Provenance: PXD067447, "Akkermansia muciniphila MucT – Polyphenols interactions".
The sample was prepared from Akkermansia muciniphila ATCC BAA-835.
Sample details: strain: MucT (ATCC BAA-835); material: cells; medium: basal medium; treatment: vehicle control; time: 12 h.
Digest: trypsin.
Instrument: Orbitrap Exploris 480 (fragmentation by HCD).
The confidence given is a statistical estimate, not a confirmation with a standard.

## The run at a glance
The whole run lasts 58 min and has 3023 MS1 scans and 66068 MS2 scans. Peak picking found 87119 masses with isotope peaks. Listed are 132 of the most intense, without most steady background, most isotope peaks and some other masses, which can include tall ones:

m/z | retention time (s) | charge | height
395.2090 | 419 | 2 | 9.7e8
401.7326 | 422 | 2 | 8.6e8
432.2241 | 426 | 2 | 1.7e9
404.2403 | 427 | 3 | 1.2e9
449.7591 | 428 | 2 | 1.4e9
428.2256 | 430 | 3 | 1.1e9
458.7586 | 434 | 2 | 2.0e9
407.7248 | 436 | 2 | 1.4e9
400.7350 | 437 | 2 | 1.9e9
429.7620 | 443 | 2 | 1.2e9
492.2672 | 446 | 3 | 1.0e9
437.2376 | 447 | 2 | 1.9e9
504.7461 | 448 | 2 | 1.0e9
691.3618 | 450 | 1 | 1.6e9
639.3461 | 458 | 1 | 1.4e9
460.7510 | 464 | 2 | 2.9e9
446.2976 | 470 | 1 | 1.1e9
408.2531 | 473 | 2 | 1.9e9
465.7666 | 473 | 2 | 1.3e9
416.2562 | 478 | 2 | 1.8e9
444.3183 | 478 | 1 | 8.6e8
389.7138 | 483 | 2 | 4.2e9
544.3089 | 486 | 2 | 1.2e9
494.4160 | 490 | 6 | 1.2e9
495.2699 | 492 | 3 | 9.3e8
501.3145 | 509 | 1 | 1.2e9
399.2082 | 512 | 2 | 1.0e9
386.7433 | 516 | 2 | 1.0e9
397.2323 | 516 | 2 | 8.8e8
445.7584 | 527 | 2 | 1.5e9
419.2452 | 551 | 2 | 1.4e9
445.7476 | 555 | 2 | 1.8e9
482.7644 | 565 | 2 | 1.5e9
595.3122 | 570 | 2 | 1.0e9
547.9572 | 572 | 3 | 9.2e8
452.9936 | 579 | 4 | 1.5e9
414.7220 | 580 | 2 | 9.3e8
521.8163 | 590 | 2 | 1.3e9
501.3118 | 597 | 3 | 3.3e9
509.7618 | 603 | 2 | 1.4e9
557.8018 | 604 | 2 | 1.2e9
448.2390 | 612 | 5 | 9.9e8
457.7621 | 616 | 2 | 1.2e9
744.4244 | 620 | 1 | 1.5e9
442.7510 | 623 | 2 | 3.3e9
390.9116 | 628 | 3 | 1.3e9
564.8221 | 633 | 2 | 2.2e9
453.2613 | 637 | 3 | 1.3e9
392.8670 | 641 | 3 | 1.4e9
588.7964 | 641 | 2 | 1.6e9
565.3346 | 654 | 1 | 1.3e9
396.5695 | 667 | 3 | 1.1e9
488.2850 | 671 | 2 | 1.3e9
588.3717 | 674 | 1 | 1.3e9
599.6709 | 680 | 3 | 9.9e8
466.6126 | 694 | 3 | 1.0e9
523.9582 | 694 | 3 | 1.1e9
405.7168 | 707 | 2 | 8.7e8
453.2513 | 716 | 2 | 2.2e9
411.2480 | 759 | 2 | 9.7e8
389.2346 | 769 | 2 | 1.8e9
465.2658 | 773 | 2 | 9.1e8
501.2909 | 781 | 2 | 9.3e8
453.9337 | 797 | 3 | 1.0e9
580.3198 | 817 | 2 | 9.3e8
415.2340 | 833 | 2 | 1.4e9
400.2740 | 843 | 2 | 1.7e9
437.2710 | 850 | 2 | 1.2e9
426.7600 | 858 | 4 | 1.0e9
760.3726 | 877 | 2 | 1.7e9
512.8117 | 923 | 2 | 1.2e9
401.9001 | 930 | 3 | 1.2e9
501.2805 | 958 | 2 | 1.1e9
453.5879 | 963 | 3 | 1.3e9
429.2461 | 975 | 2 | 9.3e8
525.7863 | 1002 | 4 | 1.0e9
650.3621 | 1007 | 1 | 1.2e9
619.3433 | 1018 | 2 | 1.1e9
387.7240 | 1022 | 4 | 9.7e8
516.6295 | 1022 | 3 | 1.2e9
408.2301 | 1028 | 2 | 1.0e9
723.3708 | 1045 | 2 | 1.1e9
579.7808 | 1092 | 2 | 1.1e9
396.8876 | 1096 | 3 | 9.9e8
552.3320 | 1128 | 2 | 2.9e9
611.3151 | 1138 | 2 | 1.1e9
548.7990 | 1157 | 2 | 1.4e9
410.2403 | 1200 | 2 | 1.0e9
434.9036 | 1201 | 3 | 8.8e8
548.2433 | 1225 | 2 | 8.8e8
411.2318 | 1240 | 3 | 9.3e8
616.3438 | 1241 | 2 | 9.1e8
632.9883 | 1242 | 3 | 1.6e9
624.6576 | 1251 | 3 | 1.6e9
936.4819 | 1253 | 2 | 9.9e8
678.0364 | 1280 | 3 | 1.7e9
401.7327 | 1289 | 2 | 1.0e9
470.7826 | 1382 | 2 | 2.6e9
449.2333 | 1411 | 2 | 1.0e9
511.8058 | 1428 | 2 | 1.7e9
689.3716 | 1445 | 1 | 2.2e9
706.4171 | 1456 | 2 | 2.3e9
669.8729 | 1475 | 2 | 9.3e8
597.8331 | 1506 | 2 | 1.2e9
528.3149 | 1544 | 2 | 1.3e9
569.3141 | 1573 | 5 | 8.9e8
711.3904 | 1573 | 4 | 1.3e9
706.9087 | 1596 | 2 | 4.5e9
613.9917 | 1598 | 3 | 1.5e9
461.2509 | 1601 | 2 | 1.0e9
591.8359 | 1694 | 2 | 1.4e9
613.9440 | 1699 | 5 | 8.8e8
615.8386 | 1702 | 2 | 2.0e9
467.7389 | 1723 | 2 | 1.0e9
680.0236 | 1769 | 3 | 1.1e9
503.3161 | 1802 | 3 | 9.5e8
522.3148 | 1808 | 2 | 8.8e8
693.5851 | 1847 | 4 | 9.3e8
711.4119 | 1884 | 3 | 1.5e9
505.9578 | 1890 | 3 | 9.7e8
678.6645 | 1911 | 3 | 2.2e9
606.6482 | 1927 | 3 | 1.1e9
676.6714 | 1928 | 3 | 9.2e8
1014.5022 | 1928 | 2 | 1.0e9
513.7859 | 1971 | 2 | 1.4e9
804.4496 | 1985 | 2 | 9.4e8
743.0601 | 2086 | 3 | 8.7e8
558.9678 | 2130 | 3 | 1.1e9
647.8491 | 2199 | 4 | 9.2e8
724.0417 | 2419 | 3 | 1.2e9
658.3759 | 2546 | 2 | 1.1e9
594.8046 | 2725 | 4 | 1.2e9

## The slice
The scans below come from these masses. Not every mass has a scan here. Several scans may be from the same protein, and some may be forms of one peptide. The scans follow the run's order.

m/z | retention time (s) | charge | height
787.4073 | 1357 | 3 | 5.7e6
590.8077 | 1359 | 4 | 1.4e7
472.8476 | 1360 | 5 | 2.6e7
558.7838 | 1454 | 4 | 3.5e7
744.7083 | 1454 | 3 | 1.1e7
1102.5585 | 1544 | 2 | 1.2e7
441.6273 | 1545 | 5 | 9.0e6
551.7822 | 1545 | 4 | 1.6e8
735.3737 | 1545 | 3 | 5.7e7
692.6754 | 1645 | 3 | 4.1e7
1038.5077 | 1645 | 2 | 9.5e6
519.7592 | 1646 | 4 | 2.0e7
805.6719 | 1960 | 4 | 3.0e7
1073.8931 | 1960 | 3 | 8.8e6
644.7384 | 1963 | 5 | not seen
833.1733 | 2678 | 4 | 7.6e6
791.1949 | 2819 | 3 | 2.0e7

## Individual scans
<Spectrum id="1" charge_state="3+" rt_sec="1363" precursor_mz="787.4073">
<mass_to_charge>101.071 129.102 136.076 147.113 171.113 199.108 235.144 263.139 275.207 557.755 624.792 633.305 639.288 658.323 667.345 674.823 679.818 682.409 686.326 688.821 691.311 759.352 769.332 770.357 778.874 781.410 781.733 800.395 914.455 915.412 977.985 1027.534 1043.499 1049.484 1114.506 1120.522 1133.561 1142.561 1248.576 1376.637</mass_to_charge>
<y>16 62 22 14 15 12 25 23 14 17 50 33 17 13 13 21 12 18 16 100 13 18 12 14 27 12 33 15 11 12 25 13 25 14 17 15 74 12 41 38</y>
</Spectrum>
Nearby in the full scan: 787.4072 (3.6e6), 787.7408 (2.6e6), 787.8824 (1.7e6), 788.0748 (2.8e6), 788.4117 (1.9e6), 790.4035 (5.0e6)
Explained peaks:
* 129.102 = y1-H2O
* 781.733 = prec-NH3+++
* 1043.499 = b18++
* 977.985 = b17++
* 136.076 = Imm-Y
* 682.409 = b6
* 101.071 = Imm-Q
* 800.395 = b13++
* 147.113 = y1
* 275.207 = y2
* 667.345 = b11++
* 1027.534 = y9
* 781.410 = prec-H2O+++
* 1142.561 = y10
First choice: RAIPMIYNKMDHEVQGAMKK, probability 0.90
Source protein: Peptidase M16 domain protein (Amuc_0576, B2UPD6)

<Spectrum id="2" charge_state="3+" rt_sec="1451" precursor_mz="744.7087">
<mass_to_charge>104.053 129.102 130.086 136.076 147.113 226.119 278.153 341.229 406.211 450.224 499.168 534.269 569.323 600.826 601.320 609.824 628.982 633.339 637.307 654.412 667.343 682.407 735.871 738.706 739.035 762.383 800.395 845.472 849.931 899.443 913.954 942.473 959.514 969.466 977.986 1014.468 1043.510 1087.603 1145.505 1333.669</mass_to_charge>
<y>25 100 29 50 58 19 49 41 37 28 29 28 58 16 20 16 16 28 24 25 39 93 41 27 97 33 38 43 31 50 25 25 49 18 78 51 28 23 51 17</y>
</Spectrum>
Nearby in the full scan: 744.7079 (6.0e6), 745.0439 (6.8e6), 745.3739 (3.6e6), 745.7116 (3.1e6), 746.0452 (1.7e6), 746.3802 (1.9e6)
Against scan 1, this peptide measures about 128.10 Da lighter. Shared peaks include scan 1's b6, b11++, b13++, b17++, b18++ and y1. Shifted by that mass: scan 1's y9 to 899.443 (y8 here), y10 to 1014.468 (y9 here).
Explained peaks:
* 129.102 = y1-H2O
* 739.035 = prec-NH3+++
* 682.407 = b6
* 977.986 = b17++
* 147.113 = y1
* 569.323 = b5
* 1014.468 = y9
* 1145.505 = y10
* 899.443 = y8
* 136.076 = Imm-Y
* 959.514 = b8
* 278.153 = y2
* 845.472 = b7
* 341.229 = b3
* 735.871 = b12++
* 667.343 = b11++
* 800.395 = b13++
* 406.211 = y4
* 762.383 = y7
* 849.931 = b14++
* 130.086 = y1-NH3
* 633.339 = y6
* 534.269 = y5
* 450.224 = y8++
* 1043.510 = b18++
* 738.706 = prec-H2O+++
* 654.412 = a6
* 942.473 = b16++
* 104.053 = Imm-M
* 913.954 = b15++
* 637.307 = y11++
* 1087.603 = b9
* 601.320 = b10-NH3++
* 969.466 = b17-NH3++
* 1333.669 = b11
* 609.824 = b10++
* 600.826 = b10-H2O++
First choice: RAIPMIYNKMDHEVQGAMK, probability 0.99
Source protein: Peptidase M16 domain protein (Amuc_0576, B2UPD6)

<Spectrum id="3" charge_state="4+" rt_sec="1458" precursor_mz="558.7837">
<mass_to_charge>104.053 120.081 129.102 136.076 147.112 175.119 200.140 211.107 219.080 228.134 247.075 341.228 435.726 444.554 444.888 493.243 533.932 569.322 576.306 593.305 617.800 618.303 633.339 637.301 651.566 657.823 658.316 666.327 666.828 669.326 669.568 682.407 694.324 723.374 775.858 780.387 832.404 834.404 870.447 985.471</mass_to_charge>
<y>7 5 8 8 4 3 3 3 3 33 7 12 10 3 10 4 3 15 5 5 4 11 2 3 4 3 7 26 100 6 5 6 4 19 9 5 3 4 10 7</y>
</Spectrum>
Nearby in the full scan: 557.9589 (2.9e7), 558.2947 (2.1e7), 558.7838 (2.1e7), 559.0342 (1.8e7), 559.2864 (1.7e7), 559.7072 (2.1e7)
Same neutral mass as scan 2, at another charge and at about the same time. The peaks in common include that scan's b3, b5, b6, y1, y6 and y11++.
Explained peaks:
* 569.322 = b5
* 341.228 = b3
* 775.858 = y13++
* 136.076 = Imm-Y
* 129.102 = y1-H2O
* 104.053 = Imm-M
* 682.407 = b6
* 147.112 = y1
* 694.324 = y12++
* 637.301 = y11++
* 533.932 = b13+++
* 832.404 = y14++
* 633.339 = y6
First choice: RAIPMIYNKMDHEVQGAMK, probability 0.90
Source protein: Peptidase M16 domain protein (Amuc_0576, B2UPD6)
Another precursor seems to contribute: MDFFDRTGK (2+), giving b2 247.075, y5 576.306, y6 723.374, y7 870.447, y8 985.471

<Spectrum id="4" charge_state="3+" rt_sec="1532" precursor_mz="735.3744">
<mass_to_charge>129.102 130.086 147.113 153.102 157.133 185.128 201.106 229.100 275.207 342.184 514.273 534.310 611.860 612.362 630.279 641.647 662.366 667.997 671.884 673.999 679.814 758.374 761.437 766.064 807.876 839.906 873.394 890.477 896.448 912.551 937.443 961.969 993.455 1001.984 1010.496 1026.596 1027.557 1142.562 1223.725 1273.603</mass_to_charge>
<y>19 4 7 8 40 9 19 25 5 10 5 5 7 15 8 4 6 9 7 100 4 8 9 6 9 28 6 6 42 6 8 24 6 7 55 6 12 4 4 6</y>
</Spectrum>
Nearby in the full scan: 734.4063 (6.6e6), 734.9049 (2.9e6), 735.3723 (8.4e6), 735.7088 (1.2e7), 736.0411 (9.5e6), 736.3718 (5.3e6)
Relative to scan 1, the neutral mass is about 156.10 Da lighter. Shared peaks include that scan's y1, y2 and y10.
Explained peaks:
* 673.999 = y17+++
* 1010.496 = y17++
* 896.448 = y15++
* 157.133 = a2
* 839.906 = y14++
* 229.100 = int. PM
* 961.969 = y16++
* 129.102 = y1-H2O
* 201.106 = int. PM-CO
* 342.184 = int. IPM
* 185.128 = b2
* 761.437 = y7
* 758.374 = y13++
* 147.113 = y1
* 1001.984 = y17-NH3++
* 890.477 = y8
* 1273.603 = y11
* 662.366 = y6
* 514.273 = y9++
* 275.207 = y2
* 534.310 = y5
* 1142.562 = y10
* 130.086 = y1-NH3
* 641.647 = y16+++
First choice: AIPMIYNKMDHEVQGAMKK, probability 0.99
Source protein: Peptidase M16 domain protein (Amuc_0576, B2UPD6)

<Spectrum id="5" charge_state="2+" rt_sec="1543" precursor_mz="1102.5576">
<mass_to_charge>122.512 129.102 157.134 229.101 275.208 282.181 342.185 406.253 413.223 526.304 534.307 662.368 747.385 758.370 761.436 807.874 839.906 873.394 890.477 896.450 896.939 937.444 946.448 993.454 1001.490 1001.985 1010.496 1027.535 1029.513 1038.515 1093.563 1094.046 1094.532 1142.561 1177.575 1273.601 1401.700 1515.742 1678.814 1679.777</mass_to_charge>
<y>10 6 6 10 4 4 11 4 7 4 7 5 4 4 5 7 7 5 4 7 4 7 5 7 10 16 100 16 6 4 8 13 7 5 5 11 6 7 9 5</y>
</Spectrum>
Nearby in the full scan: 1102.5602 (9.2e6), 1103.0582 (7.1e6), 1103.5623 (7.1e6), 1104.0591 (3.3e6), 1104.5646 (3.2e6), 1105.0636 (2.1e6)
The same neutral mass as scan 4, at another charge and at about the same time. The peaks in common include that scan's y7, y8, y10, y11, y13++, y14++, y15++ and y17++.
Explained peaks:
* 1010.496 = y17++
* 1001.985 = y17-NH3++
* 1027.535 = y9
* 1094.046 = prec-NH3++
* 342.185 = int. IPM
* 1273.601 = y11
* 229.101 = int. PM
* 1001.490 = y17-H2O++
* 1678.814 = y14
* 1093.563 = prec-H2O++
* 534.307 = y5
* 413.223 = b4
* 1515.742 = y13
* 839.906 = y14++
* 896.450 = y15++
* 1401.700 = y12
* 157.134 = a2
* 1029.513 = b18++
* 129.102 = y1-H2O
* 761.436 = y7
* 1177.575 = b10
* 1142.561 = y10
* 662.368 = y6
* 275.208 = y2
* 406.253 = y3
* 526.304 = b5
* 282.181 = b3
* 747.385 = int. PMIYNK
* 758.370 = y13++
* 890.477 = y8
First choice: AIPMIYNKMDHEVQGAMKK, probability 0.99
Source protein: Peptidase M16 domain protein (Amuc_0576, B2UPD6)

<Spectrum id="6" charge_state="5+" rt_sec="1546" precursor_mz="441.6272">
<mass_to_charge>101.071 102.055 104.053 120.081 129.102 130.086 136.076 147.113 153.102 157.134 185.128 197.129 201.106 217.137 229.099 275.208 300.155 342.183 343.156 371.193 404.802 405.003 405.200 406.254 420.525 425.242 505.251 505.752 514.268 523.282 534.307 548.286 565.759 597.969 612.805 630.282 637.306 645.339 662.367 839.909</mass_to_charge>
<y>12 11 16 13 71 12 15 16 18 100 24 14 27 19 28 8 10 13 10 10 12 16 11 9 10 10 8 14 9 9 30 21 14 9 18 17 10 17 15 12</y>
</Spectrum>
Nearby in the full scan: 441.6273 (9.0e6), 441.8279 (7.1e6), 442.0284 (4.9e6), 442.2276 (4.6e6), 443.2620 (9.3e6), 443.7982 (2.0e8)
Same neutral mass as scan 5, in a different charge state and at about the same time. Recurring here: that scan's y2, y3, y5, y6 and y14++.
Explained peaks:
* 157.134 = a2
* 129.102 = y1-H2O
* 534.307 = y5
* 229.099 = int. PM
* 201.106 = int. PM-CO
* 185.128 = b2
* 645.339 = y6-NH3
* 147.113 = y1
* 405.003 = y17^5 isotope
* 104.053 = Imm-M
* 662.367 = y6
* 136.076 = Imm-Y
* 342.183 = int. IPM
* 130.086 = y1-NH3
* 404.802 = y17^5
* 839.909 = y14++
* 101.071 = Imm-Q
* 102.055 = Imm-E
* 405.200 = y17^5 2nd isotope
* 637.306 = y11++
* 597.969 = y15+++
* 406.254 = y3
* 514.268 = y9++
* 505.251 = int. PMIY
* 275.208 = y2
First choice: AIPMIYNKMDHEVQGAMKK, probability 0.99
Source protein: Peptidase M16 domain protein (Amuc_0576, B2UPD6)

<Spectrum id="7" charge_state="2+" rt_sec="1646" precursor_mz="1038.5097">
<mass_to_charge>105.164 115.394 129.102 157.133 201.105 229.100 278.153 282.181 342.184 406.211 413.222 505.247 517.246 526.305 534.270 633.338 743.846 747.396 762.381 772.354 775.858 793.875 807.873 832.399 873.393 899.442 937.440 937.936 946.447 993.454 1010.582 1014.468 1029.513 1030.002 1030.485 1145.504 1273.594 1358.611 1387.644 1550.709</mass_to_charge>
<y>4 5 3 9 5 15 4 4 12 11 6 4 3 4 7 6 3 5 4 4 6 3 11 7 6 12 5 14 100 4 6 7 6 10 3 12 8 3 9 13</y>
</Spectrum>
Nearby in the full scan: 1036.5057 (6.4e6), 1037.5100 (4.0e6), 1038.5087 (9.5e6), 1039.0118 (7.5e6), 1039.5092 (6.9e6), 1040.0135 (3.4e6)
Compared with scan 6, this peptide measures about 128.09 Da lighter. Shifted by that mass, divided by the ion's charge: that scan's y3 to 278.153 (y2 here), y5 to 406.211 (y4 here), y6 to 534.270 (y5 here), y14++ to 775.858 (y13++ here).
Explained peaks:
* 946.447 = y16++
* 229.100 = int. PM
* 937.936 = y16-NH3++
* 1550.709 = y13
* 1145.504 = y10
* 899.442 = y8
* 342.184 = int. IPM
* 406.211 = y4
* 1030.002 = prec-NH3++
* 1387.644 = y12
* 157.133 = a2
* 1273.594 = y11
* 534.270 = y5
* 832.399 = y14++
* 1014.468 = y9
* 413.222 = b4
* 633.338 = y6
* 775.858 = y13++
* 937.440 = y16-H2O++
* 201.105 = int. PM-CO
* 278.153 = y2
* 505.247 = int. PMIY
* 762.381 = y7
* 526.305 = b5
* 282.181 = b3
* 517.246 = y5-NH3
* 129.102 = y1-H2O
First choice: AIPMIYNKMDHEVQGAMK, probability 0.99
Source protein: Peptidase M16 domain protein (Amuc_0576, B2UPD6)

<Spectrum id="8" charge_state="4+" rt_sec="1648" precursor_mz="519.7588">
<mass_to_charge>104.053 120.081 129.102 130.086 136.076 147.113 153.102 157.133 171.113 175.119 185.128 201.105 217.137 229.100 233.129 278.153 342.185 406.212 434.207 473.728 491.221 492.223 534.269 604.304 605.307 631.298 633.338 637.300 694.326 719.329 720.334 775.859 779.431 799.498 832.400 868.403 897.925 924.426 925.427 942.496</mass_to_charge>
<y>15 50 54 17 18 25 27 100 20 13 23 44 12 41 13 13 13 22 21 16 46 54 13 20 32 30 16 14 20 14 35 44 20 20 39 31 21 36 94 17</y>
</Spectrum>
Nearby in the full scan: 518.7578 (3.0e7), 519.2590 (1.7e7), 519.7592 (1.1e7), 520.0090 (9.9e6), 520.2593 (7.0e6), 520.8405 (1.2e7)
Same neutral mass as scan 7, at another charge and at about the same time. Shared peaks include that scan's y2, y4, y5, y6, y13++ and y14++.
Explained peaks:
* 157.133 = a2
* 129.102 = y1-H2O
* 775.859 = y13++
* 832.400 = y14++
* 631.298 = y16+++
* 147.113 = y1
* 185.128 = b2
* 406.212 = y4
* 897.925 = y15++
* 694.326 = y12++
* 136.076 = Imm-Y
* 130.086 = y1-NH3
* 633.338 = y6
* 473.728 = y16++++
* 104.053 = Imm-M
* 637.300 = y11++
* 278.153 = y2
* 534.269 = y5
* 342.185 = int. IPM
First choice: AIPMIYNKMDHEVQGAMK, probability 0.99
Source protein: Peptidase M16 domain protein (Amuc_0576, B2UPD6)

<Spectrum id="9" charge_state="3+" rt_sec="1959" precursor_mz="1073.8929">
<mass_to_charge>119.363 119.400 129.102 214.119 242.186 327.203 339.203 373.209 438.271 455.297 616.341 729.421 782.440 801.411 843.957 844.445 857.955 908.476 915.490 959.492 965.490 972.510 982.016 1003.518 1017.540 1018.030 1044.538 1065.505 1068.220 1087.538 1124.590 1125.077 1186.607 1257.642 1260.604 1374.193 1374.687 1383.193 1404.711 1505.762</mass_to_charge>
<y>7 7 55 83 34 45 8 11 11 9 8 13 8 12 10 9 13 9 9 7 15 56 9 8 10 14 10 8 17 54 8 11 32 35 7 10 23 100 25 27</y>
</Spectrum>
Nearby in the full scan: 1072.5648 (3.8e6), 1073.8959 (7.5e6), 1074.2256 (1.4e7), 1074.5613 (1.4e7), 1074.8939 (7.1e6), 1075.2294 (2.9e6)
Explained peaks:
* 1383.193 = y25++
* 214.119 = b2
* 972.510 = y9
* 129.102 = y1-H2O
* 1087.538 = y10
* 327.203 = b3
* 1257.642 = y12
* 242.186 = int. LK
* 1186.607 = y11
* 1505.762 = y14
* 1404.711 = y13
* 1374.687 = b12
* 1068.220 = prec-NH3+++
* 729.421 = y6
* 857.955 = b15++
* 801.411 = b14++
* 438.271 = b4-NH3
* 373.209 = y3
* 1017.540 = b18++
* 1044.538 = b9
* 908.476 = b16++
* 982.016 = b17++
* 915.490 = y8
* 455.297 = b4
* 616.341 = y5
* 782.440 = b7
First choice: VNLKPTEFDKDSINITFAVDGGELSRPEK, probability 0.99
Source protein: Peptidase M16 domain protein (Amuc_0576, B2UPD6)

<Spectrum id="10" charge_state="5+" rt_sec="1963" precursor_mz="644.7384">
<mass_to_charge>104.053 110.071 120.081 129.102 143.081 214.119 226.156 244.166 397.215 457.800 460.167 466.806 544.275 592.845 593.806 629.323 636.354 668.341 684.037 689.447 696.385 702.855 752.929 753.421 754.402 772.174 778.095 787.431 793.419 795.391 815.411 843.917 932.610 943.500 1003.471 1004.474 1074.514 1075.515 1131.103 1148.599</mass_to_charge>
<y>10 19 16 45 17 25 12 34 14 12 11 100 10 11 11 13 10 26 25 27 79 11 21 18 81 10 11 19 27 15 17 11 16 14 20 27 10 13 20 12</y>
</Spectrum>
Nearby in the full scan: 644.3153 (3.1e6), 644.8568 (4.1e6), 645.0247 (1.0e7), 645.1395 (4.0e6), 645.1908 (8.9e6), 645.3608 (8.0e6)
Explained peaks:
* 129.102 = y1-H2O
* 214.119 = b2
* 120.081 = Imm-F
* 629.323 = y12++
* 593.806 = y11++
* 702.855 = y13++
* 544.275 = y10++
First choice: VNLKPTEFDKDSINITFAVDGGELSRPEK, probability 0.60
Source protein: Peptidase M16 domain protein (Amuc_0576, B2UPD6), if the peptide is right

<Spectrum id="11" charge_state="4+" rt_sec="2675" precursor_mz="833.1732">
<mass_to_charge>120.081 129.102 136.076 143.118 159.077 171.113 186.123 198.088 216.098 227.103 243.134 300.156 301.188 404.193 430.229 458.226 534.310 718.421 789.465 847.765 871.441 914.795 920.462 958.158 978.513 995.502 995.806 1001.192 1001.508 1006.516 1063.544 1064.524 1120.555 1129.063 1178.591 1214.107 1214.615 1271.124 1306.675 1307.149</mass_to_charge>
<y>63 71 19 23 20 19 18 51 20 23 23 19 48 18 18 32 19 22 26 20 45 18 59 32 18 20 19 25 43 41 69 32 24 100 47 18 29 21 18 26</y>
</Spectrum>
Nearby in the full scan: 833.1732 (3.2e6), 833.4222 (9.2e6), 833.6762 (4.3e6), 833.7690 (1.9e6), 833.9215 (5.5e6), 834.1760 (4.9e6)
Explained peaks:
* 1129.063 = y22++
* 129.102 = y1-H2O
* 1063.544 = y21++
* 120.081 = Imm-F
* 920.462 = y27+++
* 198.088 = b3-H2O
* 1178.591 = y23++
* 871.441 = y26+++
* 1006.516 = y20++
* 958.158 = y28+++
* 458.226 = b5
* 1214.615 = y24++ isotope
* 789.465 = y8
* 1120.555 = y22-NH3++
* 143.118 = int. GL-CO
* 243.134 = int. LE
* 718.421 = y7
* 1271.124 = b25++
* 216.098 = b3
* 159.077 = b2
* 847.765 = y25+++
* 534.310 = y5
* 300.156 = int. GLE
* 171.113 = int. GL
* 186.123 = int. GK
* 430.229 = a5
* 1214.107 = y24++
* 1306.675 = y26++
* 404.193 = int. FANA
First choice: ASGLELFANAVMNGGGLKDHSNDELAAIMAGKK, probability 0.90
Source protein: Peptidase M16 domain protein (Amuc_0576, B2UPD6)

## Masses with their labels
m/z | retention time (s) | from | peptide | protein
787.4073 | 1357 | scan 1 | RAIPMIYNKMDHEVQGAMKK | Peptidase M16 domain protein (B2UPD6)
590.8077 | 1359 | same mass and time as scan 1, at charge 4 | RAIPMIYNKMDHEVQGAMKK | Peptidase M16 domain protein (B2UPD6)
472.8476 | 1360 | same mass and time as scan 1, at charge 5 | RAIPMIYNKMDHEVQGAMKK | Peptidase M16 domain protein (B2UPD6)
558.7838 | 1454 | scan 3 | RAIPMIYNKMDHEVQGAMK | Peptidase M16 domain protein (B2UPD6)
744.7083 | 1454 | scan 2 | RAIPMIYNKMDHEVQGAMK | Peptidase M16 domain protein (B2UPD6)
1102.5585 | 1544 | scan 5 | AIPMIYNKMDHEVQGAMKK | Peptidase M16 domain protein (B2UPD6)
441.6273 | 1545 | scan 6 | AIPMIYNKMDHEVQGAMKK | Peptidase M16 domain protein (B2UPD6)
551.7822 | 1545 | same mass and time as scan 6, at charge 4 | AIPMIYNKMDHEVQGAMKK | Peptidase M16 domain protein (B2UPD6)
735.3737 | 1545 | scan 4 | AIPMIYNKMDHEVQGAMKK | Peptidase M16 domain protein (B2UPD6)
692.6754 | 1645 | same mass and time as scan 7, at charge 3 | AIPMIYNKMDHEVQGAMK | Peptidase M16 domain protein (B2UPD6)
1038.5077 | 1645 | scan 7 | AIPMIYNKMDHEVQGAMK | Peptidase M16 domain protein (B2UPD6)
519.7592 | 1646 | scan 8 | AIPMIYNKMDHEVQGAMK | Peptidase M16 domain protein (B2UPD6)
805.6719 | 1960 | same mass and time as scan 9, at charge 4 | VNLKPTEFDKDSINITFAVDGGELSRPEK | Peptidase M16 domain protein (B2UPD6)
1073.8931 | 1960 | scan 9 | VNLKPTEFDKDSINITFAVDGGELSRPEK | Peptidase M16 domain protein (B2UPD6)
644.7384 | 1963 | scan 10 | VNLKPTEFDKDSINITFAVDGGELSRPEK (uncertain) | Peptidase M16 domain protein (B2UPD6), if the peptide is right
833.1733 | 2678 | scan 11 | ASGLELFANAVMNGGGLKDHSNDELAAIMAGKK | Peptidase M16 domain protein (B2UPD6)
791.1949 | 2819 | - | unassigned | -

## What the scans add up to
- Scans 1, 2, 3, 4, 5, 6, 7, 8, 9 and 11: 6 peptides of Peptidase M16 domain protein (Amuc_0576, B2UPD6). These scans cover residues 508-569 and 618-637 of its 1442 residues. Scan 10 may belong here too.